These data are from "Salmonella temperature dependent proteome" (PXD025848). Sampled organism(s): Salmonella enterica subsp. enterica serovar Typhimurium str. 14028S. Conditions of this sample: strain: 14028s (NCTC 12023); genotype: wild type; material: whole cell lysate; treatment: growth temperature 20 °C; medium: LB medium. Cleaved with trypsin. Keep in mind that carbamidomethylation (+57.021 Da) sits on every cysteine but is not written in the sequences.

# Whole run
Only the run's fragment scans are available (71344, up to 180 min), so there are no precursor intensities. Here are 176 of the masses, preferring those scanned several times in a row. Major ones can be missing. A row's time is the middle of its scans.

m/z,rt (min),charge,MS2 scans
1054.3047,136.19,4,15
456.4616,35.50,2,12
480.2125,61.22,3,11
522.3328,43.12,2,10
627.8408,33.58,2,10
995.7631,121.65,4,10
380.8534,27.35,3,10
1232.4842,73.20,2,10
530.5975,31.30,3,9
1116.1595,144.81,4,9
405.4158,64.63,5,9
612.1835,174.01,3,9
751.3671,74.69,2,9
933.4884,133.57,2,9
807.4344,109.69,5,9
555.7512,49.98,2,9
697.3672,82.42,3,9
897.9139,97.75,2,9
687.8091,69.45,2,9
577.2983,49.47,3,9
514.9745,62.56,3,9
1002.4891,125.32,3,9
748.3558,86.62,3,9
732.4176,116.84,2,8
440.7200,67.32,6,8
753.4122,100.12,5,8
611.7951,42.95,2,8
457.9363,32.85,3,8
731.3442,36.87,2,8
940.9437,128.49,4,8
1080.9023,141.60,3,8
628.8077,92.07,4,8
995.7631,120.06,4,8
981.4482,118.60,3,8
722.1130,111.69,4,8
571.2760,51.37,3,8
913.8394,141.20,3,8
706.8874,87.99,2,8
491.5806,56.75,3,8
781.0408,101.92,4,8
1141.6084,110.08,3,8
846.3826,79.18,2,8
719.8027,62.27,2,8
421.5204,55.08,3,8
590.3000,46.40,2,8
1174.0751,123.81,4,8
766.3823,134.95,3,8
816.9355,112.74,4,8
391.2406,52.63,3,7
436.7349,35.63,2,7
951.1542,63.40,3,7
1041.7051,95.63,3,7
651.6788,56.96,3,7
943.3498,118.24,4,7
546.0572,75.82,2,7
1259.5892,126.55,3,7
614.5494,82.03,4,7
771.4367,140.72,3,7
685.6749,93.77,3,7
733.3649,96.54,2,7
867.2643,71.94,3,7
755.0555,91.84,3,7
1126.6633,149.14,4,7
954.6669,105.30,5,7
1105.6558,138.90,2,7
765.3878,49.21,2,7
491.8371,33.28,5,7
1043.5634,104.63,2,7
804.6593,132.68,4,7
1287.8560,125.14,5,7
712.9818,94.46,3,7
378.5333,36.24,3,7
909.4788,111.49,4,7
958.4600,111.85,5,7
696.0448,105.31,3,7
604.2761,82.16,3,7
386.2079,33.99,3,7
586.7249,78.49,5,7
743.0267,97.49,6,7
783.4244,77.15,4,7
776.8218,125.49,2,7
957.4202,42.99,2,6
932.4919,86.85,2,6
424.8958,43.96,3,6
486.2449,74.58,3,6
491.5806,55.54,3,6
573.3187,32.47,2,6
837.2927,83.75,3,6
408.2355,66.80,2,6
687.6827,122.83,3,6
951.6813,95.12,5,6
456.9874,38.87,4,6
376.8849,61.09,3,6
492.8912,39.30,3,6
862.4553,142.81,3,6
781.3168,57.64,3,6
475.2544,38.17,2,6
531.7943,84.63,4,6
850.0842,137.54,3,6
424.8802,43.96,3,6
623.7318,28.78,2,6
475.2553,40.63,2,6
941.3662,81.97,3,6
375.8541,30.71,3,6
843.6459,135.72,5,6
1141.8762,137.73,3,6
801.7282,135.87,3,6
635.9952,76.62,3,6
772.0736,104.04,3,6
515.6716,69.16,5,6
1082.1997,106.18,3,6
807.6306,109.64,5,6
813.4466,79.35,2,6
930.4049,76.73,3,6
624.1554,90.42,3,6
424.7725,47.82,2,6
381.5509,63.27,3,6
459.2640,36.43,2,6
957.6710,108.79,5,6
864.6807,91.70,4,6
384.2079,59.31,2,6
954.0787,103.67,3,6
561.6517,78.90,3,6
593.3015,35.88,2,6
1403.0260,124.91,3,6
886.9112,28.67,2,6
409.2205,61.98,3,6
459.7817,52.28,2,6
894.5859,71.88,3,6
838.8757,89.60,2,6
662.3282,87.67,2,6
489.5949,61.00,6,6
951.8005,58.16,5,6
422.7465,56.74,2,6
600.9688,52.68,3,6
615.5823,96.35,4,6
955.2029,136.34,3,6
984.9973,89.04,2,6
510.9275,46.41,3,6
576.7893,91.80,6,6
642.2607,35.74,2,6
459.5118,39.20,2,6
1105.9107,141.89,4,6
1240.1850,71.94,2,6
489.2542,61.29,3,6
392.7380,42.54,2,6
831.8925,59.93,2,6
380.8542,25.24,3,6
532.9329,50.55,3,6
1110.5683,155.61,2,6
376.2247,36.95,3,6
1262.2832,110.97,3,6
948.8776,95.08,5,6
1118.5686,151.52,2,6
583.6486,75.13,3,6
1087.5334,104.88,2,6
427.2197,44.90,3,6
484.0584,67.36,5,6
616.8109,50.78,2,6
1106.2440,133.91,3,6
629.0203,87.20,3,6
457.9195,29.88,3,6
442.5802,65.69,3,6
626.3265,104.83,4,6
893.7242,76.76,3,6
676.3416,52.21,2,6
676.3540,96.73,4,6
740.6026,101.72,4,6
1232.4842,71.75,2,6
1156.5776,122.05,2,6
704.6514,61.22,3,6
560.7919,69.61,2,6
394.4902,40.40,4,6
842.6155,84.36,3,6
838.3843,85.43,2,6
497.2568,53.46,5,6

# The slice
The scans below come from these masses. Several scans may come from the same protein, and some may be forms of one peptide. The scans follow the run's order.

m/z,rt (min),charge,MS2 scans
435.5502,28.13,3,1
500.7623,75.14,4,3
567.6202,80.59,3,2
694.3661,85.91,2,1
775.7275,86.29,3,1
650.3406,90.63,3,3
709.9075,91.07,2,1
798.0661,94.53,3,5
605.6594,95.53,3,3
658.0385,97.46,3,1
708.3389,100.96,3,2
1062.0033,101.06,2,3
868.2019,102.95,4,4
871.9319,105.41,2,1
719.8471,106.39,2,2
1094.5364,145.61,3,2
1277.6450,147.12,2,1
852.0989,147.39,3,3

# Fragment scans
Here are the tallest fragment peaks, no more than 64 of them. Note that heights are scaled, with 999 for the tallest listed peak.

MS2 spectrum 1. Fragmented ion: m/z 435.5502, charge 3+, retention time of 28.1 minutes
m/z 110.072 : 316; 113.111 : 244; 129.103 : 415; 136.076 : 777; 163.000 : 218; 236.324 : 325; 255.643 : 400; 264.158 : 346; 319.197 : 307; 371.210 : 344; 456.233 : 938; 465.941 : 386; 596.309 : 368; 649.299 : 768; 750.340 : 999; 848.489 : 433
Best candidate: GRQNVTNCEVK
Confidence: 80%
Identified fragments:
y5 649.30
y6 750.34
b4 456.23
y1-H2O 129.10

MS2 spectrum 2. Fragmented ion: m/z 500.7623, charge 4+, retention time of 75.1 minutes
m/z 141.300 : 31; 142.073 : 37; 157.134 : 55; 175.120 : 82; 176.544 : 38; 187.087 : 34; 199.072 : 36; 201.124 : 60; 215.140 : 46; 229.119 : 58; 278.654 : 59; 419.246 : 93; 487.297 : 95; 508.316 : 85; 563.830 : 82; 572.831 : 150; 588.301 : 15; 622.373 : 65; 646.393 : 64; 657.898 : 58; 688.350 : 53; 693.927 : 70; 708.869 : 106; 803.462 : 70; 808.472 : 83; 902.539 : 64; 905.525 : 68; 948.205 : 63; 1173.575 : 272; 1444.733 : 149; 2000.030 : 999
Best candidate: GGAFRNVRAEDLSAHLMR
Confidence: 60%
Identified fragments:
y1 175.12
y3 419.25
y4++ 278.65
b11 1173.58
b14 1444.73
precursor 2000.03

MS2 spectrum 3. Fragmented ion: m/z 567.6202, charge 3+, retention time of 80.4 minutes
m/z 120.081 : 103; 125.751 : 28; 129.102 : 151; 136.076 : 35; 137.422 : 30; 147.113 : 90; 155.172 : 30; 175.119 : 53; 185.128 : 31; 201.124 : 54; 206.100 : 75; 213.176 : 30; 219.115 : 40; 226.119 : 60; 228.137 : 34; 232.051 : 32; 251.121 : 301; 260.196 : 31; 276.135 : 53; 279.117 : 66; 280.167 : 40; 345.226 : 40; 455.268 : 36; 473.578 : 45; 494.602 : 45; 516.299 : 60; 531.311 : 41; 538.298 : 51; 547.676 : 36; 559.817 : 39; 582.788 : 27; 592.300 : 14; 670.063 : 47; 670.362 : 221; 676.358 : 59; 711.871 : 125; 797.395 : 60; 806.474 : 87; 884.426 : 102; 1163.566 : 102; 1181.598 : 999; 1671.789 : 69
Best candidate: MFAGLPSLSHEQQQK
Confidence: 90%
Identified fragments:
y1 147.11
y6 797.40
y7 884.43
y10 1181.60
y12++ 676.36
y13++ 711.87
b2 279.12
y1-H2O 129.10
y10-H2O 1163.57
y10-NH3++ 582.79
a2 251.12
internal-SL 201.12
internal-FA 219.12
internal-FAG 276.14
imm F 120.08

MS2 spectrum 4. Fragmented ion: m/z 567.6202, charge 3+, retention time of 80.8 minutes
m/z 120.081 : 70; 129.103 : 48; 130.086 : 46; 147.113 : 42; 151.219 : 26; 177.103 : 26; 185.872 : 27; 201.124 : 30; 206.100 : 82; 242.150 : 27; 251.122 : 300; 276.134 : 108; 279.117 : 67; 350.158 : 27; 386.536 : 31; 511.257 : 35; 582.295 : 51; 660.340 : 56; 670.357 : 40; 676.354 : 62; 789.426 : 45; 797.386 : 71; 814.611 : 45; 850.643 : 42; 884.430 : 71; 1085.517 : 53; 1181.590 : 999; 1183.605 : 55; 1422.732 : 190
The same precursor as scan 3 and at about the same time. Recurring here: scan 3's b2, y1, y6, y7, y10 and y12++.
Best candidate: MFAGLPSLSHEQQQK
Confidence: 99%
Identified fragments:
y1 147.11
y5 660.34
y6 797.39
y7 884.43
y10 1181.59
y12++ 676.35
y13 1422.73
b2 279.12
b3 350.16
y1-H2O 129.10
y1-NH3 130.09
y10-H2O++ 582.30
a2 251.12
internal-SL 201.12
internal-AGL 242.15
internal-FAG 276.13
imm F 120.08

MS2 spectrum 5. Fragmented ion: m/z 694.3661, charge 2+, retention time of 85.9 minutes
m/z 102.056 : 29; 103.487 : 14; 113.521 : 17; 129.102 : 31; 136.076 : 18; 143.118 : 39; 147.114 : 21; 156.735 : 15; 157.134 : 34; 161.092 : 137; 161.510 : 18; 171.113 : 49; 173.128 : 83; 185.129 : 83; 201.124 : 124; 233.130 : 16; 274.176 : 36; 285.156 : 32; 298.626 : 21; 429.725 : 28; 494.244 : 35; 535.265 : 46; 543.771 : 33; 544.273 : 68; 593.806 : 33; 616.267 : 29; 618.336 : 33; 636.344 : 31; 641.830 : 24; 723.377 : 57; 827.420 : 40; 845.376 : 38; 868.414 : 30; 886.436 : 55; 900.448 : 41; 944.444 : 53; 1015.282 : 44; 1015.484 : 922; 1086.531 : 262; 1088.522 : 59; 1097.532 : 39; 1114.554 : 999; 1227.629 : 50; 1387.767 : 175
Best candidate: AVNITHSYEVIAA
Confidence: 99%
Identified fragments:
y2 161.09
y3 274.18
b2 171.11
b3 285.16
b6 636.34
b7 723.38
b8 886.44
b9 1015.48
b10 1114.55
b11 1227.63
b6-H2O 618.34
b10-NH3 1097.53
a2 143.12
internal-IA-CO 157.13
internal-IA 185.13
imm E 102.06
imm Y 136.08

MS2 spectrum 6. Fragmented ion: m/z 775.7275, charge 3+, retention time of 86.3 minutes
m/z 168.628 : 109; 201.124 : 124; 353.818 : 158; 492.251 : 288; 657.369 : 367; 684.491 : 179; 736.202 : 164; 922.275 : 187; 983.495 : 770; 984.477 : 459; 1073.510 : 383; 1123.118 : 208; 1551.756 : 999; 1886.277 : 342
Best candidate: SLDELKDGSQVAVPNDPTNLGR
Confidence: 60%
Identified fragments:
y6 657.37
y9 983.50
y9++ 492.25
b2 201.12
b10 1073.51

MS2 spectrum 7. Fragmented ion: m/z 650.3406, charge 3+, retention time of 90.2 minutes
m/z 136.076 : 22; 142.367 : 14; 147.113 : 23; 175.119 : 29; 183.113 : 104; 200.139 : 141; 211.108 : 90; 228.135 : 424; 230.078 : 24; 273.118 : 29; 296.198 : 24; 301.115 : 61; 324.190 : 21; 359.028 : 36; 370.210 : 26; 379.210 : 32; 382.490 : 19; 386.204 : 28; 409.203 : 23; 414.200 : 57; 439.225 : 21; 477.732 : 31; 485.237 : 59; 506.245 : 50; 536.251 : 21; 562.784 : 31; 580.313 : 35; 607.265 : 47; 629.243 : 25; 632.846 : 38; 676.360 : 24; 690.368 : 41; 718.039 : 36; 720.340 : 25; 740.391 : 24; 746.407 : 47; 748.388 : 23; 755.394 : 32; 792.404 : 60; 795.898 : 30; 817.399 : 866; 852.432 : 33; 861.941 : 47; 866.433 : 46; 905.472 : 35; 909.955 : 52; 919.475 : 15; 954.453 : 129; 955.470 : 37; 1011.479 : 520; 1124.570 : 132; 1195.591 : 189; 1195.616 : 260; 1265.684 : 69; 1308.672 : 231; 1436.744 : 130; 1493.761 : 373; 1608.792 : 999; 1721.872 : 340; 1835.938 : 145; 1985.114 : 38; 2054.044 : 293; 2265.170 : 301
Best candidate: INLN[Deamidated]GGAIALGHPLGCSGAR
Confidence: 95%
Identified fragments:
y1 175.12
y6 607.27
y7 720.34
y8 817.40
y8++ 409.20
y9 954.45
y9++ 477.73
y10 1011.48
y10++ 506.25
y11 1124.57
y11++ 562.78
y12 1195.59
y13 1308.67
y14++ 690.37
y15 1436.74
y16 1493.76
y17 1608.79
y18 1721.87
y19 1835.94
b2 228.14
b18++ 852.43
y17-H2O++ 795.90
y19-NH3++ 909.96
b2-NH3 211.11
b3-NH3 324.19
b4-NH3 439.23
a2 200.14
internal-N[Deamidated]GG 230.08
internal-N[Deamidated]GGA 301.12
internal-ALGH 379.21

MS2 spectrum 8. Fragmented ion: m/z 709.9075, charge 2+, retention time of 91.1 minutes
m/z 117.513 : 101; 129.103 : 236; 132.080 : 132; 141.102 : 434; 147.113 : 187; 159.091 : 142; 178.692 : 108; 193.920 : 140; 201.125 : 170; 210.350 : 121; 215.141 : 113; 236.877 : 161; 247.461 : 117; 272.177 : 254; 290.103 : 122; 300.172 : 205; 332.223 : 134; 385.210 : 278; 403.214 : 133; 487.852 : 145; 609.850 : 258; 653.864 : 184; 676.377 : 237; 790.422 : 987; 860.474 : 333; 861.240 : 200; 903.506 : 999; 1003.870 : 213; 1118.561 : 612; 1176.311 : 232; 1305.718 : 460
Best candidate: ISTTLINLMERK
Confidence: 75%
Alternatives: ISTTIINLMERK [25%]
These differ only by I and L, which have the same mass.
Identified fragments, assuming the first:
y1 147.11
y5 676.38
y6 790.42
y7 903.51
y10++ 609.85
y11 1305.72
b2 201.13
b4 403.21
y1-H2O 129.10
b4-H2O 385.21

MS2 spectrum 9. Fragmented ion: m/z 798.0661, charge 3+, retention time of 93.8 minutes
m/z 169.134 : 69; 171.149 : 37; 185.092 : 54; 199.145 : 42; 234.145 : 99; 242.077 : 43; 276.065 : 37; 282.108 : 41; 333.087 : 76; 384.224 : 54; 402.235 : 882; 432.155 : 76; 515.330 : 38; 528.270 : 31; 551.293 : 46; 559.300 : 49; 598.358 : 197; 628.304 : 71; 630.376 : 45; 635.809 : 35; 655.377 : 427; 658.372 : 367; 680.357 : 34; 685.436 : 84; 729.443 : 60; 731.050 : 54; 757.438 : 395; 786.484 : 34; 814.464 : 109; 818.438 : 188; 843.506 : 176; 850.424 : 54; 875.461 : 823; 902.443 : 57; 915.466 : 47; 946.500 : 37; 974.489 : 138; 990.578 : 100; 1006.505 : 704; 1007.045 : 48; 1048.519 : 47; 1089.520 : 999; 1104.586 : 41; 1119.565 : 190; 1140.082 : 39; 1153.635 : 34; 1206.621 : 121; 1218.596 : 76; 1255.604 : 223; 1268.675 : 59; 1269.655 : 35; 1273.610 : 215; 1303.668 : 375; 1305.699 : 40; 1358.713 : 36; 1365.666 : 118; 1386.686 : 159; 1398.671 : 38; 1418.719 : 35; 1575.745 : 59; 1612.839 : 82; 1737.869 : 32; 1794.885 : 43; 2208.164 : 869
Best candidate: IRSMAVVGCDPSIMGYGPVPASK
Confidence: 99%
Identified fragments:
y2 234.15
y4 402.24
y6 598.36
y7 655.38
y8 818.44
y9 875.46
y10 1006.51
y12 1206.62
y13 1303.67
b5 559.30
b6 658.37
b7 757.44
b8 814.46
b9 974.49
b10 1089.52
b12 1273.61
b13 1386.69
y4-H2O 384.22
y11-H2O++ 551.29
b12-H2O 1255.60
b12-H2O++ 628.30
a6 630.38
a7 729.44
a9 946.50
internal-VV-CO 171.15
internal-PS 185.09
internal-VV 199.15
internal-CD 276.07
internal-GCD 333.09
internal-VGCD 432.16
Likely interfering peptide: LAPVGDKVTDKDYFGTGLGIAVR (3+), giving y5 515.33, y7 685.44, y8 786.48, y9 843.51, y10 990.58, y11 1153.64, y15 1612.84, y21 2208.16

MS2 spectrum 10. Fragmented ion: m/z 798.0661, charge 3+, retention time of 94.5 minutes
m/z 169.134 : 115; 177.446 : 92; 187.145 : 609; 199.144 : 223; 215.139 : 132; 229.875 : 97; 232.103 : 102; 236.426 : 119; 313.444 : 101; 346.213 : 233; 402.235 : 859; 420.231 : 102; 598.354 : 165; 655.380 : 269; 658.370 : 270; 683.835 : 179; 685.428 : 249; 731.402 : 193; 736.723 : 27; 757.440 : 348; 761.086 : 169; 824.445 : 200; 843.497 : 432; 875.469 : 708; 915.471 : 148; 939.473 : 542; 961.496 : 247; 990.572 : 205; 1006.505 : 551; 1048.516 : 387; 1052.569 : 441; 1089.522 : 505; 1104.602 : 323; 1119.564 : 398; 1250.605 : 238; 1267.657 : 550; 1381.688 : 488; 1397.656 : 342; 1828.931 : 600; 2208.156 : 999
Same precursor as scan 9. Shared peaks include that scan's b6, b7, b10, y4, y6, y7, y9 and y10.
Best candidate: IRSMAVVGCDPSIMGYGPVPASK
Confidence: 90%
Identified fragments:
y4 402.24
y6 598.35
y7 655.38
y9 875.47
y10 1006.51
b6 658.37
b7 757.44
b10 1089.52

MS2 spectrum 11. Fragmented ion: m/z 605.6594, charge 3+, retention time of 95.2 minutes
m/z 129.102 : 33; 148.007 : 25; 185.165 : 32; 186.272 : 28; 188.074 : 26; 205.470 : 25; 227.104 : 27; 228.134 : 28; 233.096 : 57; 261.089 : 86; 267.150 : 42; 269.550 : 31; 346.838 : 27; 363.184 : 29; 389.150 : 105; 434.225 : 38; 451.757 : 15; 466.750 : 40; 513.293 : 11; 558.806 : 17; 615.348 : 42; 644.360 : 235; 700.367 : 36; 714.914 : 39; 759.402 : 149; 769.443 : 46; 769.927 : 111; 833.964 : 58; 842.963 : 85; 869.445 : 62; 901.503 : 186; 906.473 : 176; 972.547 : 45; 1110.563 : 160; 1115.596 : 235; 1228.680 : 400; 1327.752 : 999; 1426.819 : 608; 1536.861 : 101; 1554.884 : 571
Best candidate: MEQVVIVDAIRTPMGR
Confidence: 90%
Identified fragments:
y3 363.18
y8 901.50
y10 1115.60
y11 1228.68
y12 1327.75
y13 1426.82
y14 1554.88
b2 261.09
b3 389.15
b6 700.37
y14-H2O 1536.86
a2 233.10
internal-QV 228.13

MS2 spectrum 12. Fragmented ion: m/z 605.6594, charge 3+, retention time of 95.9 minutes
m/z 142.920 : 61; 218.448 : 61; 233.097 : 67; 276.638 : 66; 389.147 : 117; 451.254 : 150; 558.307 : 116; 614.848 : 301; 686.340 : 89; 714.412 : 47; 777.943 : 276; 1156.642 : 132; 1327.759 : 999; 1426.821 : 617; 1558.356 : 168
The same precursor as scan 11. The peaks in common include that scan's b3, y12 and y13.
Best candidate: MEQVVIVDAIRTPMGR
Confidence: 90%
Identified fragments:
y8++ 451.25
y10++ 558.31
y11++ 614.85
y12 1327.76
y13 1426.82
y14++ 777.94
b3 389.15
a2 233.10

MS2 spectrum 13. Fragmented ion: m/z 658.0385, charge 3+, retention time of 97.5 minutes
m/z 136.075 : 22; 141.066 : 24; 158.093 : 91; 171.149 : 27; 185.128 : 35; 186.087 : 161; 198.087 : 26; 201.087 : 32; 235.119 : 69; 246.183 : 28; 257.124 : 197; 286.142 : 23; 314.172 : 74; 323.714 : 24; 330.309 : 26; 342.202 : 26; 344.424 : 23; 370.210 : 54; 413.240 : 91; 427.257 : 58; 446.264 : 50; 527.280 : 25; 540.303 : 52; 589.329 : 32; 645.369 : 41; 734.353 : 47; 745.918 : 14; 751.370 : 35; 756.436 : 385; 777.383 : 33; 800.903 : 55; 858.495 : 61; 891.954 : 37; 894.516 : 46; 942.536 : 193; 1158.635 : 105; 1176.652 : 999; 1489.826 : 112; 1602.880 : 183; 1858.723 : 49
Best candidate: NAALLAEIPHSVPAVTVNR
Confidence: 99%
Identified fragments:
y7 756.44
y9 942.54
y10++ 540.30
y11 1176.65
y12++ 645.37
y14 1489.83
y15 1602.88
y16++ 858.50
b2 186.09
b3 257.12
b4 370.21
y11-H2O 1158.64
a2 158.09
internal-AL 185.13
internal-AE 201.09
internal-PH 235.12
internal-LAE 314.17
internal-LLAE 427.26

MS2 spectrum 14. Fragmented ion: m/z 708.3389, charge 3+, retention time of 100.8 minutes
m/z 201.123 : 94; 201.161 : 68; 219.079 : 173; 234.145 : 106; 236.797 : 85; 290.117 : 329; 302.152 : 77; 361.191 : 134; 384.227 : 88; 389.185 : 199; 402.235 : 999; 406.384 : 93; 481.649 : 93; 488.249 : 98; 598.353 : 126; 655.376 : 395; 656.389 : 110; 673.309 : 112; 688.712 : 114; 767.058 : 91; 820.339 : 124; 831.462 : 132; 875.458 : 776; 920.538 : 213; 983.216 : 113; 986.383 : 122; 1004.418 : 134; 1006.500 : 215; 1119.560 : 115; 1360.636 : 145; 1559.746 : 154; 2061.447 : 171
Compared with scan 9, this peptide measures about 269.18 Da lighter. Shared peaks include that scan's y2, y4, y6, y7, y9 and y10. Shifted by that mass: scan 9's b5 to 290.12 (b3 here), b6 to 389.19 (b4 here), b7 to 488.25 (b5 here), b10 to 820.34 (b8 here), b12 to 1004.42 (b10 here).
Best candidate: SMAVVGCDPSIMGYGPVPASK
Confidence: 99%
Identified fragments:
y2 234.15
y4 402.24
y6 598.35
y7 655.38
y9 875.46
y10 1006.50
b2 219.08
b3 290.12
b4 389.19
b5 488.25
b8 820.34
b10 1004.42
y4-H2O 384.23
a4 361.19
internal-SI 201.12
internal-MAV 302.15

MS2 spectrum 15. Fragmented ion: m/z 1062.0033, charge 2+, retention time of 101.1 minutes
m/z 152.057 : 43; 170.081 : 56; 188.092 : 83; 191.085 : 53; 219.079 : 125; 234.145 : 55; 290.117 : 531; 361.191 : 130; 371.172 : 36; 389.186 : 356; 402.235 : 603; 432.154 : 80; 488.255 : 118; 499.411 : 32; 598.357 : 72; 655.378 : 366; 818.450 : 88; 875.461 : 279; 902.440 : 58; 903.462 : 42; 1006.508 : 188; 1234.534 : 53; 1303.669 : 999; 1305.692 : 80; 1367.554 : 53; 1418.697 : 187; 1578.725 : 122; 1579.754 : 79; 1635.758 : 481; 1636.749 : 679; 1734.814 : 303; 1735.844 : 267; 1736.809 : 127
The same neutral mass as scan 14, in a different charge state and at about the same time. Recurring here: that scan's b4, b5, y2, y4, y6, y7, y9 and y10.
Best candidate: SMAVVGCDPSIMGYGPVPASK
Confidence: 99%
Identified fragments:
y2 234.15
y4 402.24
y6 598.36
y7 655.38
y8 818.45
y9 875.46
y10 1006.51
y13 1303.67
y14 1418.70
y15 1578.73
y16 1635.76
y17 1734.81
b2 219.08
b3 290.12
b4 389.19
b5 488.26
b4-H2O 371.17
a2 191.09
a4 361.19
internal-VGCD 432.15
y16 isotope 1636.75

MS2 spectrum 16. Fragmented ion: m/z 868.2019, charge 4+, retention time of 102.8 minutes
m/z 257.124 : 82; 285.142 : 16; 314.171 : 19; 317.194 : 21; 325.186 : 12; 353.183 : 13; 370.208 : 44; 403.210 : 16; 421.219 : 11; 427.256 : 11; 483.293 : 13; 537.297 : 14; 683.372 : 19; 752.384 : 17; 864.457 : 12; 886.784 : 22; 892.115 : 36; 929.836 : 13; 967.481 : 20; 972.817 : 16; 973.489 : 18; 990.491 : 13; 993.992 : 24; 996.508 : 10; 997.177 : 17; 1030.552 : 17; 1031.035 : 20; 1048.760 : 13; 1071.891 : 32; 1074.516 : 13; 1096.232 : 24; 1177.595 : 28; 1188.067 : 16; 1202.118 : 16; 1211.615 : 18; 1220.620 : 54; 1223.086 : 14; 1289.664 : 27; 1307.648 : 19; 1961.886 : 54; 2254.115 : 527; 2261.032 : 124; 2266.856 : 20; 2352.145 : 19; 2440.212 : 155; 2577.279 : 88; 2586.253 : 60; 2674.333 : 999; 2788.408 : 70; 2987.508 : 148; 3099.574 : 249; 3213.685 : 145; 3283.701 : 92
Against scan 13, the neutral mass is about 1497.68 Da heavier. Shared peaks include that scan's b3 and b4. Moved by the same mass: that scan's y7 to 2254.12 (y21 here), y9 to 2440.21 (y23 here), y11 to 2674.33 (y25 here), y14 to 2987.51 (y28 here).
Best candidate: NAALLAEIPHSVPAVTVNRLCGSSMQALHDAAR
Confidence: 90%
Identified fragments:
y3 317.19
y5++ 285.14
y18++ 993.99
y21 2254.12
y23 2440.21
y23++ 1220.62
y24 2577.28
y25 2674.33
y25+++ 892.12
y27+++ 972.82
y28 2987.51
y28+++ 996.51
y30 3213.69
y30+++ 1071.89
b3 257.12
b4 370.21
b5 483.29
b7 683.37
b27 2788.41
y23-H2O++ 1211.62
b4-NH3 353.18
b6-NH3 537.30
internal-LAE 314.17
internal-PHSV 421.22
internal-LLAE 427.26

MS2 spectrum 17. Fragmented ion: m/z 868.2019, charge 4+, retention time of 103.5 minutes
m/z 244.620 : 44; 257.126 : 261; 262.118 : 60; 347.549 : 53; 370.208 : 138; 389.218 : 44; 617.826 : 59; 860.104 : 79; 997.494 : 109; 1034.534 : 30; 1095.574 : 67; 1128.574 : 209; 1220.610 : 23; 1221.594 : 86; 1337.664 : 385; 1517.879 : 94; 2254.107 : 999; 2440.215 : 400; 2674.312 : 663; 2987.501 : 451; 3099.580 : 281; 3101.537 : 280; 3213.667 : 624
Same precursor as scan 16. Shared peaks include scan 16's b3, b4, y21, y23, y23++, y25, y28 and y30.
Best candidate: NAALLAEIPHSVPAVTVNRLCGSSMQALHDAAR
Confidence: 60%
Identified fragments:
y21 2254.11
y23 2440.22
y23++ 1220.61
y25 2674.31
y25++ 1337.66
y28 2987.50
y30 3213.67
y31+++ 1095.57
b3 257.13
b4 370.21

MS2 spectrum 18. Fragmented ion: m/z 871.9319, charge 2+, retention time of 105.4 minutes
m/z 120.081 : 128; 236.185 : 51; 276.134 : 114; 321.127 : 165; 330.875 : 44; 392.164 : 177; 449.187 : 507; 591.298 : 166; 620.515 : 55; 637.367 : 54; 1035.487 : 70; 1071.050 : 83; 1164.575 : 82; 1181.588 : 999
Relative to scan 4, this peptide measures about 42.01 Da heavier. Recurring here: scan 4's y10. Moved by the same mass: that scan's b2 to 321.13, b3 to 392.16.
Best candidate: [Acetyl]-MFAGLPSLSHEQQQK
Confidence: 90%
Identified fragments:
y10 1181.59
y10++ 591.30
b2 321.13
b3 392.16
b4 449.19
y10-NH3 1164.58
internal-FAG 276.13
imm F 120.08

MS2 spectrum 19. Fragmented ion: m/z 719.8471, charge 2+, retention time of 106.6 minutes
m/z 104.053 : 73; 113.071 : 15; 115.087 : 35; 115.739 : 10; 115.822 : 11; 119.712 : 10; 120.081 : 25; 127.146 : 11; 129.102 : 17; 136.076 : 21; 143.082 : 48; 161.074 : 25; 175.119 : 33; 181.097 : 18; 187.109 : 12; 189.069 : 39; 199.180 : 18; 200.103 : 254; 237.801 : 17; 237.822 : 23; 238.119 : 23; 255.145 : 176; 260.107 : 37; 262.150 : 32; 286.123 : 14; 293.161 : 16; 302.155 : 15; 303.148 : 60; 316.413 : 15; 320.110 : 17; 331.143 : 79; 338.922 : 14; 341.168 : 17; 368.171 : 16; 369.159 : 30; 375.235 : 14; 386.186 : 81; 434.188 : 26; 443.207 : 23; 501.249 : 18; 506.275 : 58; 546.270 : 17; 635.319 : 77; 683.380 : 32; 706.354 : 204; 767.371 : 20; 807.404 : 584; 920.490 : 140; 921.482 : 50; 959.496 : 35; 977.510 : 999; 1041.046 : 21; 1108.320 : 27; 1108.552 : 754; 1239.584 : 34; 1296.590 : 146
Best candidate: AAGMMGLTAEMLSR
Confidence: 99%
Identified fragments:
y1 175.12
y2 262.15
y3 375.24
y4 506.28
y5 635.32
y6 706.35
y7 807.40
y8 920.49
y9 977.51
y10 1108.55
y11 1239.58
b2 143.08
b3 200.10
b4 331.14
y9-H2O 959.50
y10-NH3++ 546.27
a2 115.09
a4 303.15
internal-GM-CO 161.07
internal-GM 189.07
internal-AGM 260.11
internal-MGL 302.16
internal-GMM 320.11
imm M 104.05

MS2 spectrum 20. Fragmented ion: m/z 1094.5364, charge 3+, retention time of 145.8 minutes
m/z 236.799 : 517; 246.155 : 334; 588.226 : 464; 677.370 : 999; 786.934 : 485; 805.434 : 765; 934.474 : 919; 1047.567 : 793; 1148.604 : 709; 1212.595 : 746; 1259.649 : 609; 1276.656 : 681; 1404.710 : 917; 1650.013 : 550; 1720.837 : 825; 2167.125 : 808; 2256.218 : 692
Best candidate: NPSLTAATLDDIYWGCVQQTLEQGFNIAR
Confidence: 90%
Identified fragments:
y2 246.16
y6 677.37
y7 805.43
y8 934.47
y9 1047.57
y10 1148.60
y11 1276.66
y12 1404.71
y15 1720.84
b12 1212.60
y11-NH3 1259.65

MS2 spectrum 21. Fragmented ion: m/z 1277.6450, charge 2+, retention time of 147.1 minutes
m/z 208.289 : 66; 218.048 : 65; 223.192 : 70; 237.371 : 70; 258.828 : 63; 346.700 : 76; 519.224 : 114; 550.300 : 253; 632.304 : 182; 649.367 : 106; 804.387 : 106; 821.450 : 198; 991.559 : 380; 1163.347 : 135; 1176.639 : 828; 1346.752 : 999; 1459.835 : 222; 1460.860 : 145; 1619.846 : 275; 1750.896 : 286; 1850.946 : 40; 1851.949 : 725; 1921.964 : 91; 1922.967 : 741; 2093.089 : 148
Best candidate: DAQFGLATMCIGLGQGIATVFERV
Confidence: 99%
Identified fragments:
y4 550.30
y5 649.37
y7 821.45
y9 991.56
y11 1176.64
y13 1346.75
y14 1459.84
y15 1619.85
y16 1750.90
y17 1851.95
y18 1922.97
y20 2093.09
b5 519.22
b6 632.30
b8 804.39

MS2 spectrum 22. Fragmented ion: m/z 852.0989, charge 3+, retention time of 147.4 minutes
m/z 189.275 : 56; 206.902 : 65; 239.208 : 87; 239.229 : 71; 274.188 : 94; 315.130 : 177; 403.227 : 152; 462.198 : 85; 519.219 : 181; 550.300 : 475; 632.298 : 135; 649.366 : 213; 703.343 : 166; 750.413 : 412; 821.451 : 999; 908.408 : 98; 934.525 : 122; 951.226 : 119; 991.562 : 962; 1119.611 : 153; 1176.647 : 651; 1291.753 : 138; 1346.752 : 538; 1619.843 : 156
The same neutral mass as scan 21, at another charge and at about the same time. Recurring here: scan 21's b6, y4, y5, y7, y9, y11, y13 and y15.
Best candidate: DAQFGLATMCIGLGQGIATVFERV
Confidence: 99%
Identified fragments:
y2 274.19
y3 403.23
y4 550.30
y5 649.37
y6 750.41
y7 821.45
y8 934.53
y9 991.56
y10 1119.61
y11 1176.65
y13 1346.75
y15 1619.84
b3 315.13
b4 462.20
b5 519.22
b6 632.30
b7 703.34

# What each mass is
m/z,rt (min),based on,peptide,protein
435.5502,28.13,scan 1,GRQNVTNCEVK (uncertain),"yhfA, if the peptide is right"
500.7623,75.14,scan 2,GGAFRNVRAEDLSAHLMR (uncertain),"fadA, if the peptide is right"
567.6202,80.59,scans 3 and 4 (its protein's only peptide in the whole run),MFAGLPSLSHEQQQK,yoaH (rests on one peptide)
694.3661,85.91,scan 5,AVNITHSYEVIAA,yhfA
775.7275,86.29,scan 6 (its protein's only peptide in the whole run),SLDELKDGSQVAVPNDPTNLGR (uncertain),"metQ, if the peptide is right (rests on one peptide)"
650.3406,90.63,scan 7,INLN[Deamidated]GGAIALGHPLGCSGAR,fadA
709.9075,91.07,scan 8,ISTTLINLMERK (I or L uncertain),fadA
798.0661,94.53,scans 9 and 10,IRSMAVVGCDPSIMGYGPVPASK,fadA
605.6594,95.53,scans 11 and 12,MEQVVIVDAIRTPMGR,fadA
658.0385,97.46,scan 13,NAALLAEIPHSVPAVTVNR,fadA
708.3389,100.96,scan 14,SMAVVGCDPSIMGYGPVPASK,fadA
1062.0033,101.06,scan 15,SMAVVGCDPSIMGYGPVPASK,fadA
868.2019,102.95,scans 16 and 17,NAALLAEIPHSVPAVTVNRLCGSSMQALHDAAR,fadA
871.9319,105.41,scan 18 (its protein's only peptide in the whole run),[Acetyl]-MFAGLPSLSHEQQQK,yoaH (rests on one peptide)
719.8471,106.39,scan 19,AAGMMGLTAEMLSR,fadA
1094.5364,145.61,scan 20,NPSLTAATLDDIYWGCVQQTLEQGFNIAR,fadA
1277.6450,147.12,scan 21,DAQFGLATMCIGLGQGIATVFERV,fadA
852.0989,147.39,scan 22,DAQFGLATMCIGLGQGIATVFERV,fadA

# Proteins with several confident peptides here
- Scans 7, 8, 9, 10, 11, 12, 13, 14, 15, 16, 19, 20, 21 and 22: 10 peptides of 3-ketoacyl-CoA thiolase (fadA, P0A2H7). These scans cover residues 1-16, 42-103, 143-156, 267-289 and 332-387 of its 387 residues. Scans 2 and 17 may belong here too.